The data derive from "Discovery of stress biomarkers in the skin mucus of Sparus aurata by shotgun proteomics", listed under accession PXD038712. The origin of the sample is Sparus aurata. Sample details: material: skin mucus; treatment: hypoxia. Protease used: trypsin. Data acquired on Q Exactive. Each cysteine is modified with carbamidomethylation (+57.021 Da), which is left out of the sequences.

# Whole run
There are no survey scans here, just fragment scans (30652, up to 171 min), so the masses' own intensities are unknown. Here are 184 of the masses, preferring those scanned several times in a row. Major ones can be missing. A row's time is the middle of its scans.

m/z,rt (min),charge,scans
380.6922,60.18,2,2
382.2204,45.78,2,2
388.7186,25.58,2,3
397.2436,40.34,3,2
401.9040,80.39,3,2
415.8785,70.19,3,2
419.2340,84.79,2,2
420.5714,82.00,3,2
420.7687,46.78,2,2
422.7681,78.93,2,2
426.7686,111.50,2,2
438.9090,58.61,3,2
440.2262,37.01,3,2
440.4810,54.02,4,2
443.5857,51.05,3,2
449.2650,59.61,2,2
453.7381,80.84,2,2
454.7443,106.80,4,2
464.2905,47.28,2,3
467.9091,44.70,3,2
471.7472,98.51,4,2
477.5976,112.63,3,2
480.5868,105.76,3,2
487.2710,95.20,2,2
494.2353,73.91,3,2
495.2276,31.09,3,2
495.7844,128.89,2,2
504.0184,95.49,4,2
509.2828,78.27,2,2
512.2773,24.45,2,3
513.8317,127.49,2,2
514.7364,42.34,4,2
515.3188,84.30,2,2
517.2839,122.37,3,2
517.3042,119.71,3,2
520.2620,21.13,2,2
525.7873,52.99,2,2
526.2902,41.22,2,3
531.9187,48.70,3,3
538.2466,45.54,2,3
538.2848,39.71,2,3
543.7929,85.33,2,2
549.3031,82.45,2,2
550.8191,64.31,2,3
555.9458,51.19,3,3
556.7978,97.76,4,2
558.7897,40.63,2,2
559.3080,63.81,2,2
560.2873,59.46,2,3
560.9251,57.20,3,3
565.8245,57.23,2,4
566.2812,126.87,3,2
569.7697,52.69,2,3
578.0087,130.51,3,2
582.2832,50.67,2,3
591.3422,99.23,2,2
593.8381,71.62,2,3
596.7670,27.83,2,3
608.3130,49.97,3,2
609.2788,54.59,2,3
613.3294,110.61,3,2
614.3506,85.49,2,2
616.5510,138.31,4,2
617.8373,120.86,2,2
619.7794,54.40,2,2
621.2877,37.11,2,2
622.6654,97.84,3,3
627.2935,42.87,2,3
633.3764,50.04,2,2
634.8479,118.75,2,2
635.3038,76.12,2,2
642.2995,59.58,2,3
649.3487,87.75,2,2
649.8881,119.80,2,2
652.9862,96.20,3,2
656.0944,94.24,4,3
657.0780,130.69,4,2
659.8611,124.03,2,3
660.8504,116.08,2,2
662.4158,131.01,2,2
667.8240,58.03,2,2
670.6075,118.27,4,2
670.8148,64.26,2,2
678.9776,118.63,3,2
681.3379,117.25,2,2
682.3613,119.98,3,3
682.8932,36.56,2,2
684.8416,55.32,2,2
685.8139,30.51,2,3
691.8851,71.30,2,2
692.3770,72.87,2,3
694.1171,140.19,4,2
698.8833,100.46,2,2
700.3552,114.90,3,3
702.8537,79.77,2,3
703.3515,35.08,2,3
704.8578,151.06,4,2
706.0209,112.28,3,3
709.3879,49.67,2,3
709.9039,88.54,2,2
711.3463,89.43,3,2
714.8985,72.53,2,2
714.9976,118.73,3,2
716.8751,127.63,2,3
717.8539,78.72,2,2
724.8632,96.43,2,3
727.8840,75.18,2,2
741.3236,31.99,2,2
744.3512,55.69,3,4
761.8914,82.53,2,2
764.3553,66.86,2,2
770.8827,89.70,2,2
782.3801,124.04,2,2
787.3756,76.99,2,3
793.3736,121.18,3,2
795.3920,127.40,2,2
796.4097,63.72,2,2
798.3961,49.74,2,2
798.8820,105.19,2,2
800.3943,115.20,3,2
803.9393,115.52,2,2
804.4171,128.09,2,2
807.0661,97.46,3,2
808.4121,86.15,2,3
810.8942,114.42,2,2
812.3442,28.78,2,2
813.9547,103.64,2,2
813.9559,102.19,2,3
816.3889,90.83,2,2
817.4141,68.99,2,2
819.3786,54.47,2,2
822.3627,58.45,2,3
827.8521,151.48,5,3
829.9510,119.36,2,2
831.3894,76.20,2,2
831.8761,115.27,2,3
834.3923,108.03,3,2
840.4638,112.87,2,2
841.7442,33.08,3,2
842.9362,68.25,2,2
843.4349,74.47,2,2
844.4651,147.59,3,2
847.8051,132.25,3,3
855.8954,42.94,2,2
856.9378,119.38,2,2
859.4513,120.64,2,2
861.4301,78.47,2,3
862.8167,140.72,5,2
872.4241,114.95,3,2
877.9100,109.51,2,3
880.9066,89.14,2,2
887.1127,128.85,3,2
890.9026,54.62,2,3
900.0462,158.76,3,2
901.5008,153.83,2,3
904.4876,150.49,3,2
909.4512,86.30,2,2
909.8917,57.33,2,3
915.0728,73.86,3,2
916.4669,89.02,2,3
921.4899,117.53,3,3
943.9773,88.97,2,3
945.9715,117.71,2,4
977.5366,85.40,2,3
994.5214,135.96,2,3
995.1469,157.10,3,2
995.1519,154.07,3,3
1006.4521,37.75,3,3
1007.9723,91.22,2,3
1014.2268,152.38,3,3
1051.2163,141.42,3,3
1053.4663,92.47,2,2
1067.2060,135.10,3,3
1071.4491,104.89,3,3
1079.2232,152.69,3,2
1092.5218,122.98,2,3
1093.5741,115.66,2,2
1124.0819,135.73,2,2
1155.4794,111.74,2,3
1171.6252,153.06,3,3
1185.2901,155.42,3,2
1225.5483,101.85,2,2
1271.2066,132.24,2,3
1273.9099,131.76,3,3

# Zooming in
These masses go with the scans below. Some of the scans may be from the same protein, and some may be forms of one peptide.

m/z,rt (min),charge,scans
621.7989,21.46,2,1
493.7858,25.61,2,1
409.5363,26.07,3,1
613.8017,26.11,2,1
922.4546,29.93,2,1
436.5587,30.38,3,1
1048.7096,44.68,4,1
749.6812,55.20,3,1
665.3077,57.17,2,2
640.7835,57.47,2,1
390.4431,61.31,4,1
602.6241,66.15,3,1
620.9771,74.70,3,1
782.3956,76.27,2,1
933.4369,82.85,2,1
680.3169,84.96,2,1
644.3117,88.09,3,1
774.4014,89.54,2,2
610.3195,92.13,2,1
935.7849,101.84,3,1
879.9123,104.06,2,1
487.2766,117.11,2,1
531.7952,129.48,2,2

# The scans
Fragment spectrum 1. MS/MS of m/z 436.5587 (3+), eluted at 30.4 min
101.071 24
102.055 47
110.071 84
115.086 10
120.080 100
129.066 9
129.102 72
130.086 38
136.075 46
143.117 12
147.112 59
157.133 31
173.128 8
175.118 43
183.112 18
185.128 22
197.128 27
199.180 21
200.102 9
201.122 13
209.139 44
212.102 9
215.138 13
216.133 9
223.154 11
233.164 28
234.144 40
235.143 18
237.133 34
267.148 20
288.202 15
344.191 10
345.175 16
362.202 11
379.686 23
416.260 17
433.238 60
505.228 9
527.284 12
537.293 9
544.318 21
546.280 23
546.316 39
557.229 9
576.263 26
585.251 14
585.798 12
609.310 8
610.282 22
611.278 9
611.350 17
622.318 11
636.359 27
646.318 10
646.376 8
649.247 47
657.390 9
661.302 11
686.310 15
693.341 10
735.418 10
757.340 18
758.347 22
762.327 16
Interpretation: M[+15.9949]SREEILAQSK (prob. 99%)
Source protein: Myosin-9 (MYH9, A0A671YF98)
Assigned peaks: 101.071 [immonium Q]; 102.055 [immonium E]; 129.102 [y1-18]; 130.086 [y1-17]; 147.112 [y1]; 216.133 [y2-18]; 234.144 [y2]; 344.191 [y3-18]; 345.175 [y3-17]; 362.202 [y3]; 433.238 [y4]; 537.293 [y9^2+]; 546.316 [y5]

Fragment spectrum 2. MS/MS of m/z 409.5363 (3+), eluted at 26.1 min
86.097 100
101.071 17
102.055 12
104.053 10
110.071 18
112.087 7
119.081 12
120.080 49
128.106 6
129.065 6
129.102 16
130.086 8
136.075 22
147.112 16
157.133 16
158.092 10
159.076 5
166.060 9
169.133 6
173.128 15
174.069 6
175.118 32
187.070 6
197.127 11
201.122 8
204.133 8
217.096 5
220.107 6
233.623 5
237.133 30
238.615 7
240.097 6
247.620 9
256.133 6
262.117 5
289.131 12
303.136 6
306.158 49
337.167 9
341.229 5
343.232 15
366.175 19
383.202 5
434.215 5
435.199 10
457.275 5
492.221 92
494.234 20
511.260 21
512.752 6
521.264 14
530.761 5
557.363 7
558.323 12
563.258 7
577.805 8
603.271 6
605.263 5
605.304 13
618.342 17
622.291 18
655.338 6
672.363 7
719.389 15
Interpretation: VHEQQLGEMR (prob. 99%)
Source protein: Myosin-9 (MYH9, A0A671YF98)
Assigned peaks: 86.097 [immonium L/I]; 101.071 [immonium Q]; 102.055 [immonium E]; 104.053 [immonium M]; 110.071 [immonium H]; 112.087 [immonium R-17]; 158.092 [y1-17]; 159.076 [internal GE-28]; 175.118 [y1]; 187.070 [internal GE]; 237.133 [b2]; 238.615 [b4-18^2+]; 247.620 [b4^2+]; 289.131 [y2-17]; 303.136 [b5-17^2+]; 306.158 [y2]; 366.175 [b3]; 435.199 [y3]; 492.221 [y4]; 494.234 [b4]; 605.263 [b5-17]; 605.304 [y5]; 622.291 [b5]

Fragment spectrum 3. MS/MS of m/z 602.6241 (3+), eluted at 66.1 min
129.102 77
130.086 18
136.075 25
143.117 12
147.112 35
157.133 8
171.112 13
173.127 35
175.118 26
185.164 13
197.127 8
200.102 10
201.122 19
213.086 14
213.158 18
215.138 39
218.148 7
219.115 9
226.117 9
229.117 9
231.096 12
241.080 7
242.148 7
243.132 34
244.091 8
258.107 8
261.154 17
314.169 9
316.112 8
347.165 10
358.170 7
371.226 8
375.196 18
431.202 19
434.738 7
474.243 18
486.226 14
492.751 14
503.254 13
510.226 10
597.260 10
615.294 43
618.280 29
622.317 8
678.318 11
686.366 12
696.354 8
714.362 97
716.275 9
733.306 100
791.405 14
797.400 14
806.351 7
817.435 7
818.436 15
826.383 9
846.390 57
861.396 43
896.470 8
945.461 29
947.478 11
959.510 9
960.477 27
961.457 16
Interpretation: KIEEDVM[+15.9949]VLDDQNNK (prob. 99%)
Source protein: Myosin-9 (MYH9, A0A671YF98)
Assigned peaks: 129.102 [y1-18]; 130.086 [y1-17]; 147.112 [y1]; 185.164 [internal VL-28]; 201.122 [internal LD-28]; 213.158 [internal VL]; 215.138 [internal IE-28]; 229.117 [internal LD]; 243.132 [internal IE]; 244.091 [internal DQ]; 261.154 [y2]; 358.170 [y3-17]; 371.226 [b3]; 375.196 [y3]; 431.202 [b7^2+]; 486.226 [y4-17]; 503.254 [y4]; 615.294 [b5]; 618.280 [y5]; 686.366 [a6]; 696.354 [b6-18]; 714.362 [b6]; 716.275 [y6-17]; 733.306 [y6]; 797.400 [b7-64]; 846.390 [y7]; 861.396 [b7]; 896.470 [b8-64]; 945.461 [y8]

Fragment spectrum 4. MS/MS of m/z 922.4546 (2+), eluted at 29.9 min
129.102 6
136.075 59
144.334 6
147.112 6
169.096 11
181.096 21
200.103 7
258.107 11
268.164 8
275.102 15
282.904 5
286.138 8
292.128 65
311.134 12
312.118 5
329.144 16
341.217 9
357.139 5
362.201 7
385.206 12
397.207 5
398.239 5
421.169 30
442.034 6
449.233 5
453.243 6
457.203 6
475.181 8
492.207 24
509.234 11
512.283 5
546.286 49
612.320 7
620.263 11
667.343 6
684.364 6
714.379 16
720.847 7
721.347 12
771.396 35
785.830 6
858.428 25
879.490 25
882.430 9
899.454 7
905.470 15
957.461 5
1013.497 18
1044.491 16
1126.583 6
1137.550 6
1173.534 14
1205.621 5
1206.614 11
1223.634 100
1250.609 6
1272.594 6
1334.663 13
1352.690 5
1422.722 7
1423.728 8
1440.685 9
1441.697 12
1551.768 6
Interpretation: not identified

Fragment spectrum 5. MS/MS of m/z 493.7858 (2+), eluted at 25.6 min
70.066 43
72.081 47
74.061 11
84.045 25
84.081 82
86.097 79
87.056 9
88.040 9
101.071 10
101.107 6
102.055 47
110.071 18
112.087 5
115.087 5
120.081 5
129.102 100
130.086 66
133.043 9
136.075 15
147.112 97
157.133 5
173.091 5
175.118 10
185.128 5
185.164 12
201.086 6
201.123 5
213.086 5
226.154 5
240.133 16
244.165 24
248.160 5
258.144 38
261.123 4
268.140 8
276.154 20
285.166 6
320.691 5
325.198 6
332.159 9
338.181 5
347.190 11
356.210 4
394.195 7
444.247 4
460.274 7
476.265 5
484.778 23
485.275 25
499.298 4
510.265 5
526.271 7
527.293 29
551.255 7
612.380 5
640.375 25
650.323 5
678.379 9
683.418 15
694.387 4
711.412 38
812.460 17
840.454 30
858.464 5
Interpretation: QRLELAEK (prob. 99%)
Source protein: Myosin-9 (MYH9, A0A671YF98)
Assigned peaks: 84.045 [immonium E-18]; 84.081 [immonium K-17]; 86.097 [immonium L/I]; 101.071 [a1]; 101.107 [immonium K]; 102.055 [immonium E]; 112.087 [immonium R-17]; 129.102 [y1-18]; 130.086 [y1-17]; 147.112 [y1]; 157.133 [internal LA-28]; 173.091 [internal AE-28]; 185.128 [internal LA]; 201.086 [internal AE]; 258.144 [y2-18]; 268.140 [b2-17]; 276.154 [y2]; 285.166 [b2]; 320.691 [b5^2+]; 347.190 [y3]; 356.210 [b6^2+]; 460.274 [y4]; 484.778 [precursor-18^2+]; 485.275 [precursor-17^2+]; 499.298 [a4]; 510.265 [b4-17]; 527.293 [b4]; 612.380 [a5]; 640.375 [b5]; 683.418 [a6]; 694.387 [b6-17]; 711.412 [b6]; 812.460 [a7]; 840.454 [b7]

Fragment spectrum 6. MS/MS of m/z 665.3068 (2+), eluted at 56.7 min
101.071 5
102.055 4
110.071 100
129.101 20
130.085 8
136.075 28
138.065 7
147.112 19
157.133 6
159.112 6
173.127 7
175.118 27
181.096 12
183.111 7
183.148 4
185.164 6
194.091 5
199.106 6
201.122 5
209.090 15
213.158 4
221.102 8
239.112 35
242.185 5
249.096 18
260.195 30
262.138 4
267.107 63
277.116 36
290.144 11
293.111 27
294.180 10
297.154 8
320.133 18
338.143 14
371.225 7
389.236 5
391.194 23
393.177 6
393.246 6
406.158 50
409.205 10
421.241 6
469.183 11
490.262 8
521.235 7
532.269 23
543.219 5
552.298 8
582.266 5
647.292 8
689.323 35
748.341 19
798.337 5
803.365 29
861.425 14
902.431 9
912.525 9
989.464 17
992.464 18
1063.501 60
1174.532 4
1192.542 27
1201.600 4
Interpretation: HEAMITDLEDR (prob. 99%)
Source protein: Myosin-9 (MYH9, A0A671YF98)
Assigned peaks: 102.055 [immonium E]; 110.071 [immonium H]; 175.118 [y1]; 239.112 [a2]; 249.096 [b2-18]; 267.107 [b2]; 290.144 [y2]; 320.133 [b3-18]; 338.143 [b3]; 469.183 [b4]; 532.269 [y4]; 582.266 [b5]; 647.292 [y5]; 748.341 [y6]; 798.337 [b7]; 861.425 [y7]; 992.464 [y8]; 1063.501 [y9]; 1174.532 [y10-18]; 1192.542 [y10]

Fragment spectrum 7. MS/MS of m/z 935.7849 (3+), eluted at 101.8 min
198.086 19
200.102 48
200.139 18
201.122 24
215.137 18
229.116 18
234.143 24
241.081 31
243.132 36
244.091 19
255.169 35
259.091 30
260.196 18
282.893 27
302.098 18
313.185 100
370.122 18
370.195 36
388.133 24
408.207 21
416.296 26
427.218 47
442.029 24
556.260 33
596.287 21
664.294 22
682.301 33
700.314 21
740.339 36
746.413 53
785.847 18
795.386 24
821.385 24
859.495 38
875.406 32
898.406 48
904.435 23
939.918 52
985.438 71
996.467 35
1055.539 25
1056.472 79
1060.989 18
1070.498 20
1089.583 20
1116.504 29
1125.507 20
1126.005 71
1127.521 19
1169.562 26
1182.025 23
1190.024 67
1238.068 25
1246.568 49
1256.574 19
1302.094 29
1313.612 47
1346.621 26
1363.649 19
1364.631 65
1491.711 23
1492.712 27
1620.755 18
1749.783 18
Interpretation: IAQLEEELEEEQCNTELTNDRLK at M+1 (prob. 90%)
Source protein: Myosin-9 (MYH9, A0A671YF98)
Assigned peaks: 200.102 [internal AQ]; 200.139 [y3-17^2+]; 215.137 [internal LT]; 241.081 [internal EE-18]; 243.132 [internal LE]; 259.091 [internal EE]; 260.196 [y2]; 313.185 [b3]; 370.122 [internal EEE-18]; 388.133 [internal EEE]; 416.296 [y3]; 746.413 [y6]; 795.386 [b7-18]; 859.495 [y7]; 875.406 [y14^2+]; 939.918 [y15^2+]; 996.467 [y16^2+]; 1060.989 [y17^2+]; 1089.583 [y9]; 1116.504 [y18-18^2+]; 1125.507 [y18^2+]; 1126.005 [y18^2+ isotope]; 1190.024 [y19^2+]; 1238.068 [y20-17^2+]; 1246.568 [y20^2+]; 1302.094 [y21-17^2+]; 1313.612 [b11]; 1346.621 [y11-17]; 1363.649 [y11]; 1491.711 [y12]; 1492.712 [y12 isotope]; 1620.755 [y13]; 1749.783 [y14]

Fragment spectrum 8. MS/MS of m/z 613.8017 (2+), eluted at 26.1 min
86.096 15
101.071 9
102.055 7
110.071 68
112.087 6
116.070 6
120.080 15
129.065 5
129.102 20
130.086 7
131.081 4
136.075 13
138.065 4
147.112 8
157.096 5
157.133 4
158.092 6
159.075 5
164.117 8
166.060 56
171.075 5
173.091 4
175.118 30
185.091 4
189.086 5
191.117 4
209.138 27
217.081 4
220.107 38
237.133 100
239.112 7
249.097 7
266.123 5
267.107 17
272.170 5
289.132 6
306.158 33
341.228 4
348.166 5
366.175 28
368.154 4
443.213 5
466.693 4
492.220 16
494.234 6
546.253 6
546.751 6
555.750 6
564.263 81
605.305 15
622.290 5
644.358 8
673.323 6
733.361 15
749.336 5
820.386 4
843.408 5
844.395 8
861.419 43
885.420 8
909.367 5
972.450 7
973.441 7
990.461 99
The same neutral mass as scan 2, in a different charge state and at about the same time. Recurring here: that scan's b2, b3, b4, b5, y1, y2, y4 and y5.
Interpretation: VHEQQLGEMR (prob. 99%)
Source protein: Myosin-9 (MYH9, A0A671YF98)
Assigned peaks: 86.096 [immonium L/I]; 101.071 [immonium Q]; 102.055 [immonium E]; 110.071 [immonium H]; 112.087 [immonium R-17]; 158.092 [y1-17]; 175.118 [y1]; 209.138 [a2]; 237.133 [b2]; 239.112 [internal HE-28]; 249.097 [internal HE-18]; 267.107 [internal HE]; 289.132 [y2-17]; 306.158 [y2]; 348.166 [b3-18]; 366.175 [b3]; 492.220 [y4]; 494.234 [b4]; 555.750 [y9-17^2+]; 564.263 [y9^2+]; 605.305 [y5]; 622.290 [b5]; 733.361 [y6]; 843.408 [y7-18]; 844.395 [y7-17]; 861.419 [y7]; 972.450 [y8-18]; 973.441 [y8-17]; 990.461 [y8]

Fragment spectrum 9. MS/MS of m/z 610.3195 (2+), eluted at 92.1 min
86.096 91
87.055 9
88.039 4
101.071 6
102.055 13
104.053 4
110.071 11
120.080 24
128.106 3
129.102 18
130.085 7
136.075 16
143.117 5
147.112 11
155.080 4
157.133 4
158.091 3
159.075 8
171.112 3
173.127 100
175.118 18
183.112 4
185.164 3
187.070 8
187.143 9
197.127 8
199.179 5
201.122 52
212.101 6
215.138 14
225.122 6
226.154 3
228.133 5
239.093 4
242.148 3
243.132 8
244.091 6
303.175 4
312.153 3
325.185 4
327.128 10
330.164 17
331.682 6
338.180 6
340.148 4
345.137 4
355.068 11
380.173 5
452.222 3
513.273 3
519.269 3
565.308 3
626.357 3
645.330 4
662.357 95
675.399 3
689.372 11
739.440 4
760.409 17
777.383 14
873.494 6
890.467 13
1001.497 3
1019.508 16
Interpretation: SLELDPNLYR (prob. 99%)
Source protein: Myosin-9 (MYH9, A0A671YF98)
Assigned peaks: 86.096 [immonium L/I]; 87.055 [immonium N]; 88.039 [immonium D]; 102.055 [immonium E]; 136.075 [immonium Y]; 158.091 [y1-17]; 173.127 [a2]; 175.118 [y1]; 183.112 [b2-18]; 201.122 [b2]; 212.101 [internal PN]; 215.138 [internal LE-28]; 225.122 [internal LE-18]; 228.133 [internal NL]; 243.132 [internal LE]; 312.153 [b3-18]; 325.185 [internal PNL]; 327.128 [internal DPN]; 330.164 [b3]; 331.682 [y5^2+]; 338.180 [y2]; 565.308 [y4]; 645.330 [y5-17]; 662.357 [y5]; 777.383 [y6]; 890.467 [y7]; 1001.497 [y8-18]; 1019.508 [y8]

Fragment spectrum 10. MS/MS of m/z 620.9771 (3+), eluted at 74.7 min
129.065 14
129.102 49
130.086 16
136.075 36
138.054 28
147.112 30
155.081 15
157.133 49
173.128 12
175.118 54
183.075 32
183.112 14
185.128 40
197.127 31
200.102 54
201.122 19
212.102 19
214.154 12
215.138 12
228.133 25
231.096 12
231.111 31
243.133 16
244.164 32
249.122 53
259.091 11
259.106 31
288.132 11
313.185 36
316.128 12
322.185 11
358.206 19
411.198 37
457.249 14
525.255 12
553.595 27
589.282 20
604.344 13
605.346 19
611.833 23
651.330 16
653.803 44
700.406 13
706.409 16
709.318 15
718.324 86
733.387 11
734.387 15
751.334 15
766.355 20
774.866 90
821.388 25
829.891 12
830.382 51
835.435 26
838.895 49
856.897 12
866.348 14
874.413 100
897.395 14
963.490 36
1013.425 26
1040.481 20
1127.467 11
Interpretation: IAQLEEQLDMETRER (prob. 99%)
Source protein: Myosin-9 (MYH9, A0A671YF98)
Assigned peaks: 157.133 [a2]; 175.118 [y1]; 185.128 [b2]; 200.102 [internal AQ]; 215.138 [internal LE-28]; 231.096 [internal ET]; 243.133 [internal LE]; 259.091 [internal EE]; 313.185 [b3]; 411.198 [y6^2+]; 525.255 [y8^2+]; 589.282 [y9^2+]; 653.803 [y10^2+]; 709.318 [y11-18^2+]; 718.324 [y11^2+]; 766.355 [y12-17^2+]; 774.866 [y12^2+]; 821.388 [y6]; 829.891 [y13-18^2+]; 830.382 [y13-17^2+]; 838.895 [y13^2+]; 874.413 [y14^2+]

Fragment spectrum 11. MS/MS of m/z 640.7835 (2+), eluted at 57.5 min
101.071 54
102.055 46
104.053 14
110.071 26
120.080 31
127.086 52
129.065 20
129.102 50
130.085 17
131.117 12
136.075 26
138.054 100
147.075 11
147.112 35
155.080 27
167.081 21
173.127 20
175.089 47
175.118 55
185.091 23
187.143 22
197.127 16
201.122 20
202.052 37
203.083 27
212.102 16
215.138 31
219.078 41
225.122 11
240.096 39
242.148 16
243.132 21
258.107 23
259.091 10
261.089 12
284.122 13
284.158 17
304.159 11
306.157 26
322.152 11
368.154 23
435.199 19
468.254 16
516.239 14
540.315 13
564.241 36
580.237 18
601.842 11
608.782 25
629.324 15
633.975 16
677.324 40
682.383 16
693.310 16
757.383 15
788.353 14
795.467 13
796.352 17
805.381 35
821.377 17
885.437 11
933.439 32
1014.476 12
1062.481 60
Interpretation: AM[+15.9949]EQQLEEMR (prob. 99%)
Source protein: Myosin-9 (MYH9, A0A671YF98)
Assigned peaks: 101.071 [immonium Q]; 102.055 [immonium E]; 104.053 [immonium M]; 155.080 [b2-64]; 175.118 [y1]; 219.078 [b2]; 284.122 [b3-64]; 306.157 [y2]; 435.199 [y3]; 564.241 [y4]; 608.782 [precursor-64^2+]; 677.324 [y5]; 788.353 [y6-17]; 805.381 [y6]; 933.439 [y7]; 1062.481 [y8]

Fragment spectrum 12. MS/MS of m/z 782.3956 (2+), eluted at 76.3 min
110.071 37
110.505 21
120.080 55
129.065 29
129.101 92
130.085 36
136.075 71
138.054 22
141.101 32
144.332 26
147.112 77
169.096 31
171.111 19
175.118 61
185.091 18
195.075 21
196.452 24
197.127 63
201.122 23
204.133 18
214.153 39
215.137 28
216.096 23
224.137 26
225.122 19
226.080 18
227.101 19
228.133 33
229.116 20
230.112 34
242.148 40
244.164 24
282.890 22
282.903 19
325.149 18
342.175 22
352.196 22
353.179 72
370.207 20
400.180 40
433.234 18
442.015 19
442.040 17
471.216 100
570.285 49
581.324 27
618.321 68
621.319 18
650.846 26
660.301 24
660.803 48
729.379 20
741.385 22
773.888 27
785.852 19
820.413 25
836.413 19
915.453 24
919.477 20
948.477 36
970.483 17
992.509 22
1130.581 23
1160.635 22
Interpretation: QLQM[+15.9949]VQAQLTEMK (prob. 99%)
Source protein: Myosin-9 (MYH9, A0A671YF98)
Assigned peaks: 129.101 [y1-18]; 130.085 [y1-17]; 147.112 [y1]; 214.153 [a2]; 224.137 [b2-18]; 225.122 [b2-17]; 242.148 [b2]; 352.196 [b3-18]; 353.179 [b3-17]; 370.207 [b3]; 621.319 [y5]; 773.888 [precursor-17^2+]; 820.413 [y7]; 948.477 [y8]; 1130.581 [y10-64]

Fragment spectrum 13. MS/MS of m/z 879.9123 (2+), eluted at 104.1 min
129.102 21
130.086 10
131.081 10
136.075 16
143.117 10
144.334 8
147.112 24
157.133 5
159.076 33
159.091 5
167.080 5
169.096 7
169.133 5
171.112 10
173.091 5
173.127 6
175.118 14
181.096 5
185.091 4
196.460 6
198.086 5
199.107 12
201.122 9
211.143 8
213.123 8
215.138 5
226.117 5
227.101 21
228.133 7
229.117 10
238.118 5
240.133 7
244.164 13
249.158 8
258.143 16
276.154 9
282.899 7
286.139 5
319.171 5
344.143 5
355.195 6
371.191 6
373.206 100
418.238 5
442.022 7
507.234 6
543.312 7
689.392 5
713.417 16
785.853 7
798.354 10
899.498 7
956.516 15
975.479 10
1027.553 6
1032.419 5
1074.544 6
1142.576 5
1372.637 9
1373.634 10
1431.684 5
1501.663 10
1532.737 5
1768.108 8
Interpretation: SAVEDDDAGWGLGIPEK (prob. 99%)
Source protein: N-alpha-acetyltransferase 35, NatC auxiliary subunit (NAA35, A0A671VDY5)
Assigned peaks: 129.102 [y1-18]; 130.086 [y1-17]; 131.081 [a2]; 143.117 [internal AV-28]; 147.112 [y1]; 159.076 [b2]; 159.091 [immonium W]; 171.112 [internal AV]; 199.107 [internal PE-28]; 201.122 [internal VE-28]; 211.143 [internal IP]; 227.101 [internal PE]; 228.133 [internal GLG]; 229.117 [internal VE]; 240.133 [b3-18]; 258.143 [b3]; 276.154 [y2]; 344.143 [internal VED]; 355.195 [y3-18]; 373.206 [y3]; 543.312 [y5]; 713.417 [y7]; 899.498 [y8]; 956.516 [y9]; 1027.553 [y10]; 1142.576 [y11]; 1372.637 [y13]; 1373.634 [y13 isotope]; 1501.663 [y14]

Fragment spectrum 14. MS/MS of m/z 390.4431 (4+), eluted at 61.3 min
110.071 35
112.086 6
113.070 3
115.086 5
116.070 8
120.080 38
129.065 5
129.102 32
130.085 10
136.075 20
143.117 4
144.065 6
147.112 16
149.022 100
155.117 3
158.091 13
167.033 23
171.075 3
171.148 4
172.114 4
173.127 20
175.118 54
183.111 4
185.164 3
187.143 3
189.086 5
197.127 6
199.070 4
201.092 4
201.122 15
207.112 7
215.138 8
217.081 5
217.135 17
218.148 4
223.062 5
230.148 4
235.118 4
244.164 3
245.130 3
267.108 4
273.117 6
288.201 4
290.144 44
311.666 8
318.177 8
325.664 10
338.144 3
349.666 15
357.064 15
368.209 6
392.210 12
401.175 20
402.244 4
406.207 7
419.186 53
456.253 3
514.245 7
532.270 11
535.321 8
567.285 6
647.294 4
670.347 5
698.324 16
Compared with scan 6, this peptide measures about 229.14 Da heavier. Recurring here: scan 6's y1, y2, y4 and y5. Shifted by that mass: scan 6's b3 to 567.285 (b5 here), b4 to 698.324 (b6 here).
Interpretation: TKHEAMITDLEDR (prob. 99%)
Source protein: Myosin-9 (MYH9, A0A671YF98)
Assigned peaks: 110.071 [immonium H]; 112.086 [immonium R-17]; 158.091 [y1-17]; 175.118 [y1]; 201.092 [y3-18^2+]; 230.148 [b2]; 273.117 [y2-17]; 290.144 [y2]; 338.144 [internal HEA]; 349.666 [b6^2+]; 401.175 [y3-18]; 406.207 [b7^2+]; 419.186 [y3]; 514.245 [b9^2+]; 532.270 [y4]; 567.285 [b5]; 647.294 [y5]; 698.324 [b6]

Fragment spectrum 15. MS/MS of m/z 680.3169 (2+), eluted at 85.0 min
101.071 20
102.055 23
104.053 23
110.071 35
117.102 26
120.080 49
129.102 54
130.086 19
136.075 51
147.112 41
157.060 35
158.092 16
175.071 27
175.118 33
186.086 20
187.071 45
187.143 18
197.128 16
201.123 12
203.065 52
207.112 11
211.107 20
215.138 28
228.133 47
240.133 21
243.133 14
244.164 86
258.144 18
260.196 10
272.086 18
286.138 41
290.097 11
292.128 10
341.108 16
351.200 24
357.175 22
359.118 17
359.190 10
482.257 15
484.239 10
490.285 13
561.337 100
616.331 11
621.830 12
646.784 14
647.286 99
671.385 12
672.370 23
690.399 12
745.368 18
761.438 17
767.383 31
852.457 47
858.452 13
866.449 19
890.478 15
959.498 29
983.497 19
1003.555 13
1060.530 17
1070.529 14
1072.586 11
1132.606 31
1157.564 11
Interpretation: SDSSMYQPLGFK (prob. 99%)
Source protein: NACHT, LRR and PYD domains-containing protein 5-like (LOC115590254, A0A671TP04)
Assigned peaks: 101.071 [immonium Q]; 104.053 [immonium M]; 120.080 [immonium F]; 129.102 [y1-18]; 130.086 [y1-17]; 136.075 [immonium Y]; 147.112 [y1]; 175.071 [a2]; 203.065 [b2]; 272.086 [b3-18]; 290.097 [b3]; 351.200 [y3]; 359.118 [b4-18]; 561.337 [y5]; 672.370 [y6-17]; 852.457 [y7]; 983.497 [y8]; 1070.529 [y9]; 1157.564 [y10]
Likely also present: EGVITIESAVDPK, 2+, precursor 679.37. Ions: 187.071 [b2]; 244.164 [y2]; 286.138 [b3]; 359.190 [y3]; 616.331 [y6]; 745.368 [y7]; 858.452 [y8]; 959.498 [y9]; 1072.586 [y10]

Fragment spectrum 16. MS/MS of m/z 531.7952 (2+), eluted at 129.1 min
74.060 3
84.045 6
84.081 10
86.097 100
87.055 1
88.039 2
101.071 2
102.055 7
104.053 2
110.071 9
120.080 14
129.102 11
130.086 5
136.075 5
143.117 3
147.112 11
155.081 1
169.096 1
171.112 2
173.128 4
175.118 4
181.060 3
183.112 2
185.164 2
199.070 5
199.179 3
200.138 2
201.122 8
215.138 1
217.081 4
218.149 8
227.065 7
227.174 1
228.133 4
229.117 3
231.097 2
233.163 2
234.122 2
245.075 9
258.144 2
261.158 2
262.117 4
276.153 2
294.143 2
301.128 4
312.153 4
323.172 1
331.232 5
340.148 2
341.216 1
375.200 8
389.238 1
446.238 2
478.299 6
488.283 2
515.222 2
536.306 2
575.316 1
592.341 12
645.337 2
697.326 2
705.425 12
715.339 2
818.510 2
Interpretation: no reliable match

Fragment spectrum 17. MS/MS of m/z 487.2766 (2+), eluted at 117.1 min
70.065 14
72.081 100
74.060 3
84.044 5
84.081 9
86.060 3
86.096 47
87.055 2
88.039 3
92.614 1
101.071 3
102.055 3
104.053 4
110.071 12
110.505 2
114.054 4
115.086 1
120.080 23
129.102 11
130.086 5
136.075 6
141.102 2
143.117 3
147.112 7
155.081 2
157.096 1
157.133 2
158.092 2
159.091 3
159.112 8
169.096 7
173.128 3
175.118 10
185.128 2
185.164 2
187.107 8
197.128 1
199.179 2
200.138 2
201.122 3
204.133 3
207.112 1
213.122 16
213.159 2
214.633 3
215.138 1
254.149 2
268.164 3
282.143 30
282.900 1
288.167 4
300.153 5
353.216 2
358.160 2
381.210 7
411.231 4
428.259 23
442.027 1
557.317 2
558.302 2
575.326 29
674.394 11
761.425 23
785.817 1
Interpretation: [+42.0106]-AVSVFPGVR (prob. 99%)
Source protein: Histone-arginine methyltransferase CARM1 (CARM1, A0A671UKE5)
Assigned peaks: 70.065 [immonium P]; 72.081 [immonium V]; 86.060 [a1]; 114.054 [b1]; 120.080 [immonium F]; 129.102 [internal GV-28]; 155.081 [internal PG]; 157.096 [internal GV]; 158.092 [y1-17]; 159.112 [internal VS-28]; 169.096 [internal VS-18]; 175.118 [y1]; 185.128 [a2]; 187.107 [internal VS]; 213.122 [b2]; 214.633 [y4^2+]; 254.149 [internal PGV]; 282.143 [b3-18]; 288.167 [y5^2+]; 300.153 [b3]; 381.210 [b4-18]; 411.231 [y4-17]; 428.259 [y4]; 558.302 [y5-17]; 575.326 [y5]; 674.394 [y6]; 761.425 [y7]

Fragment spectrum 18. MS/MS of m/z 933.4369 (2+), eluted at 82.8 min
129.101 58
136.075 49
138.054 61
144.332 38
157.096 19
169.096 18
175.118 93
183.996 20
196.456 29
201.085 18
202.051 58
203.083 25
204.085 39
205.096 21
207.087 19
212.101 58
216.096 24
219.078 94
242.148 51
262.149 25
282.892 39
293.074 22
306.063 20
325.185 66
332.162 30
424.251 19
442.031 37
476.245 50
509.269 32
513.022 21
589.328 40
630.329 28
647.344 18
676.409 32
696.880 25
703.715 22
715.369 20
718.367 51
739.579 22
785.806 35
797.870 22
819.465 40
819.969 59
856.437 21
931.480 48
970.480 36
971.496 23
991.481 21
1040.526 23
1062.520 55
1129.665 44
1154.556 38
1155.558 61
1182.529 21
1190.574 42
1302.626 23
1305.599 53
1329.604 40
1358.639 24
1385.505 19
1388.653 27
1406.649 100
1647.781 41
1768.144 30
Interpretation: AM[+15.9949]LQTDQMNVELTAER (prob. 99%)
Source protein: Myosin-9 (MYH9, A0A671YF98)
Assigned peaks: 175.118 [y1]; 219.078 [b2]; 332.162 [b3]; 476.245 [y4]; 589.328 [y5]; 718.367 [y6]; 931.480 [y8]; 1062.520 [y9]; 1190.574 [y10]; 1305.599 [y11]; 1388.653 [y12-18]; 1406.649 [y12]; 1647.781 [y14]

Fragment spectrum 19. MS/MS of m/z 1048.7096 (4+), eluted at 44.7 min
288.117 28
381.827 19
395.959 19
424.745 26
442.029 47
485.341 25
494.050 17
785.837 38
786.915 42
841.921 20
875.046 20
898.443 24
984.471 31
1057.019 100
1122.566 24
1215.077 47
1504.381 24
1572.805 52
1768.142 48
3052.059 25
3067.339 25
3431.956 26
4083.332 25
Interpretation: SEATADGDDEEQASQTEGEEPEADQPTTSAAQSQSEPIKK (prob. 60%); else something else (prob. 40%)
Source protein: CHM Rab escort protein (chm, A0A671TP59), if the peptide is right
Assigned peaks: 288.117 [b3]; 485.341 [y4]; 786.915 [y15^2+]; 1057.019 [y20^2+]; 1572.805 [y15]

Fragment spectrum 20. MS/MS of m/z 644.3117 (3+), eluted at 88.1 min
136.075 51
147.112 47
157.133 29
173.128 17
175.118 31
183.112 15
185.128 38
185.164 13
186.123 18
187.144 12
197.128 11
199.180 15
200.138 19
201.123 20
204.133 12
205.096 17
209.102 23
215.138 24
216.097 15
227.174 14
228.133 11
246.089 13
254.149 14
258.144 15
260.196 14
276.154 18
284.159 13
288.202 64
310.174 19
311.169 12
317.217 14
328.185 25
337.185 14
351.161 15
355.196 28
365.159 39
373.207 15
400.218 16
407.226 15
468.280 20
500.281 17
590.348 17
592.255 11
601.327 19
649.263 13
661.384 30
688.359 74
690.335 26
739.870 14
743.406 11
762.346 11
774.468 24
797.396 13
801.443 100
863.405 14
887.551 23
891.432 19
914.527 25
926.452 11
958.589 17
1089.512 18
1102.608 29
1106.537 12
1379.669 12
Interpretation: HEMPPHIYAITDTSYR (prob. 90%)
Source protein: Myosin-9 (MYH9, A0A671YF98)
Assigned peaks: 136.075 [immonium Y]; 175.118 [y1]; 365.159 [b6^2+]; 592.255 [b5]; 926.452 [y8]; 1089.512 [y9]
Likely also present: IASTILSTPDLR, 2+, precursor 643.87. Ions: 185.128 [b2]; 288.202 [y2]; 373.207 [b4]; 500.281 [y4]; 601.327 [y5]; 688.359 [y6]; 801.443 [y7]; 914.527 [y8]; 1102.608 [y10]

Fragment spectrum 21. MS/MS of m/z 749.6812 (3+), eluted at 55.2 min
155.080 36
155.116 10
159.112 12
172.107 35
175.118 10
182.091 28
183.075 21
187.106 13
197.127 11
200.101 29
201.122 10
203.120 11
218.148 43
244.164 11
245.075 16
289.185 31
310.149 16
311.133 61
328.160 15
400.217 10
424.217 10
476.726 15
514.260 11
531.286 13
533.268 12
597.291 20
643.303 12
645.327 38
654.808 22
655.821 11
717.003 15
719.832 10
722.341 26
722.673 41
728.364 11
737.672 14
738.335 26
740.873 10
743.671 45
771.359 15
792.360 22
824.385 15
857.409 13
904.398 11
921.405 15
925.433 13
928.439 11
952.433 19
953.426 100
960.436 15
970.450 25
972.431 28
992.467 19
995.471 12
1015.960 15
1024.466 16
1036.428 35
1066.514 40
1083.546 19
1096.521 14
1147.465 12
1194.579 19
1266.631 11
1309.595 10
Interpretation: QAQLERDELQDEM[+15.9949]NNQAAK (prob. 99%)
Source protein: Myosin-9 (MYH9, A0A671YF98)
Assigned peaks: 172.107 [a2]; 182.091 [b2-18]; 183.075 [b2-17]; 200.101 [b2]; 201.122 [y2-17]; 218.148 [y2]; 245.075 [internal DE]; 289.185 [y3]; 310.149 [b3-18]; 311.133 [b3-17]; 328.160 [b3]; 400.217 [y4-17]; 424.217 [b4-17]; 476.726 [b8-18^2+]; 514.260 [y5-17]; 531.286 [y5]; 533.268 [b9-18^2+]; 597.291 [b10-18^2+]; 645.327 [y6]; 654.808 [b11-18^2+]; 728.364 [y7-64]; 743.671 [precursor-18^3+]; 792.360 [y7]; 824.385 [b7-17]; 857.409 [y8-64]; 921.405 [y8]; 928.439 [y16-64^2+]; 952.433 [b8-18]; 953.426 [b8-17]; 960.436 [y16^2+]; 970.450 [b8]; 972.431 [y9-64]; 992.467 [y17-64^2+]; 1015.960 [y17-17^2+]; 1024.466 [y17^2+]; 1036.428 [y9]; 1066.514 [b9-17]; 1083.546 [b9]; 1147.465 [y10-17]; 1194.579 [b10-17]; 1309.595 [b11-17]

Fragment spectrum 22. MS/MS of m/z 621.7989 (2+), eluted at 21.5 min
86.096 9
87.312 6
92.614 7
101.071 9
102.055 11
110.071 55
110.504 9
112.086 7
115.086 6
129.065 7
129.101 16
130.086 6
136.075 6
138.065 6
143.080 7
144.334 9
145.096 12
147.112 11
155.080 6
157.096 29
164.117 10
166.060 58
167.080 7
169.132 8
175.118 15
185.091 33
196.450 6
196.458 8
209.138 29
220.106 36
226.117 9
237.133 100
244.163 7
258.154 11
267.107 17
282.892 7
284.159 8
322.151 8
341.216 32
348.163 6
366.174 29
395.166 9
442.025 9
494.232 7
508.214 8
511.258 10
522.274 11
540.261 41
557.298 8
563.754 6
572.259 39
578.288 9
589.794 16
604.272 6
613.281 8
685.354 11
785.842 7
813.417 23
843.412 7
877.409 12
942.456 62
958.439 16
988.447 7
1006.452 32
Compared with scan 8, the neutral mass is about 15.99 Da heavier. The peaks in common include scan 8's b2, b3, b4 and y1. Shifted by that mass, divided by the ion's charge: scan 8's y2 to 322.151, y4 to 508.214, y7 to 877.409, y8 to 1006.452, y9^2+ to 572.259.
Interpretation: VHEQQLGEM[+15.9949]R (prob. 99%)
Source protein: Myosin-9 (MYH9, A0A671YF98)
Assigned peaks: 86.096 [immonium L/I]; 101.071 [immonium Q]; 102.055 [immonium E]; 110.071 [immonium H]; 112.086 [immonium R-17]; 175.118 [y1]; 209.138 [a2]; 237.133 [b2]; 258.154 [y2-64]; 322.151 [y2]; 348.163 [b3-18]; 366.174 [b3]; 395.166 [internal HEQ]; 494.232 [b4]; 508.214 [y4]; 540.261 [y9-64^2+]; 557.298 [y5-64]; 572.259 [y9^2+]; 589.794 [precursor-64^2+]; 613.281 [precursor-17^2+]; 685.354 [y6-64]; 813.417 [y7-64]; 877.409 [y7]; 942.456 [y8-64]; 988.447 [y8-18]; 1006.452 [y8]

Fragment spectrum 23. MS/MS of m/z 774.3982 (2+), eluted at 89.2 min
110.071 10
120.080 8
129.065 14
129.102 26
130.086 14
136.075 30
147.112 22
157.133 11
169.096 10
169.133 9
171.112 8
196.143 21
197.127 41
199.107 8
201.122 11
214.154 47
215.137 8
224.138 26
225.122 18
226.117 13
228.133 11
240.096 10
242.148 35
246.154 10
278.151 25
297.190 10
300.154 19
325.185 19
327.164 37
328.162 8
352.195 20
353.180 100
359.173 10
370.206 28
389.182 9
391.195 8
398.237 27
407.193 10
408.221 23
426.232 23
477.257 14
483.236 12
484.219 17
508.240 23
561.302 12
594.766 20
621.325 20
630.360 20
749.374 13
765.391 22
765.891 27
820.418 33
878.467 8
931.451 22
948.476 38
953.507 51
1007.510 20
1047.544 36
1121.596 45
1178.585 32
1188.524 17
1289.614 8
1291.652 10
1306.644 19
Against scan 12, the neutral mass is about 15.99 Da lighter. The peaks in common include scan 12's b2, b3, y1, y5, y7 and y8.
Interpretation: QLQMVQAQLTEMK (prob. 99%)
Source protein: Myosin-9 (MYH9, A0A671YF98)
Assigned peaks: 129.102 [y1-18]; 130.086 [y1-17]; 147.112 [y1]; 197.127 [internal LT-18]; 214.154 [a2]; 215.137 [internal LT]; 224.138 [b2-18]; 225.122 [b2-17]; 228.133 [internal VQ]; 242.148 [b2]; 278.151 [y2]; 328.162 [internal QAQ]; 352.195 [b3-18]; 353.180 [b3-17]; 359.173 [internal QMV]; 370.206 [b3]; 389.182 [y3-18]; 407.193 [y3]; 483.236 [b4-18]; 484.219 [b4-17]; 508.240 [y4]; 621.325 [y5]; 765.391 [precursor-18^2+]; 765.891 [precursor-18^2+ isotope]; 820.418 [y7]; 931.451 [y8-17]; 948.476 [y8]; 1047.544 [y9]; 1178.585 [y10]; 1289.614 [y11-17]; 1306.644 [y11]
Likely also present: TPAGVPAPPEPLLCK, 2+, precursor 773.92. Ions: 199.107 [b2]; 327.164 [b4]; 426.232 [b5]; 630.360 [y5]; 953.507 [y8]; 1121.596 [y10]

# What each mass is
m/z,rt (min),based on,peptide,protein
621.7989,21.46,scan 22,VHEQQLGEM[+15.9949]R,MYH9
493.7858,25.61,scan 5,QRLELAEK,MYH9
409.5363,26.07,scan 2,VHEQQLGEMR,MYH9
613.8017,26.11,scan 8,VHEQQLGEMR,MYH9
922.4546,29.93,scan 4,unknown,-
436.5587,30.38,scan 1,M[+15.9949]SREEILAQSK,MYH9
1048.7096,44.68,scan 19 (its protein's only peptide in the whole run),SEATADGDDEEQASQTEGEEPEADQPTTSAAQSQSEPIKK (uncertain),"chm, if the peptide is right (rests on one peptide)"
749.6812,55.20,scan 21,QAQLERDELQDEM[+15.9949]NNQAAK,MYH9
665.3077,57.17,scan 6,HEAMITDLEDR,MYH9
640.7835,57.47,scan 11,AM[+15.9949]EQQLEEMR,MYH9
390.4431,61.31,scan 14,TKHEAMITDLEDR,MYH9
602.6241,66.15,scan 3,KIEEDVM[+15.9949]VLDDQNNK,MYH9
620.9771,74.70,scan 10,IAQLEEQLDMETRER,MYH9
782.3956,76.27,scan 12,QLQM[+15.9949]VQAQLTEMK,MYH9
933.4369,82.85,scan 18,AM[+15.9949]LQTDQMNVELTAER,MYH9
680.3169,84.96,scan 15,SDSSMYQPLGFK,"NACHT, LRR and PYD domains-containing protein 5-like (A0A671TP04)"
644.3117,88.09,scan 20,HEMPPHIYAITDTSYR,MYH9
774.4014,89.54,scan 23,QLQMVQAQLTEMK,MYH9
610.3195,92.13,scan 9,SLELDPNLYR,MYH9
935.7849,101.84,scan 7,IAQLEEELEEEQCNTELTNDRLK at M+1,MYH9
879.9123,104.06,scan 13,SAVEDDDAGWGLGIPEK,NAA35
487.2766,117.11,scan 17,[+42.0106]-AVSVFPGVR,CARM1
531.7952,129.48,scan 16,unknown,-

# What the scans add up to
- Scans 1, 2, 3, 5, 6, 7, 8, 9, 10, 11, 12, 14, 18, 20, 21, 22 and 23: 14 peptides of Myosin-9 (MYH9, A0A671YF98). These scans cover residues 142-157, 755-764, 984-998, 1032-1044, 1186-1195, 1271-1278, 1362-1374, 1533-1542, 1663-1673, 1702-1720, 1735-1757, 1759-1774 and 1820-1834 of its 1961 residues.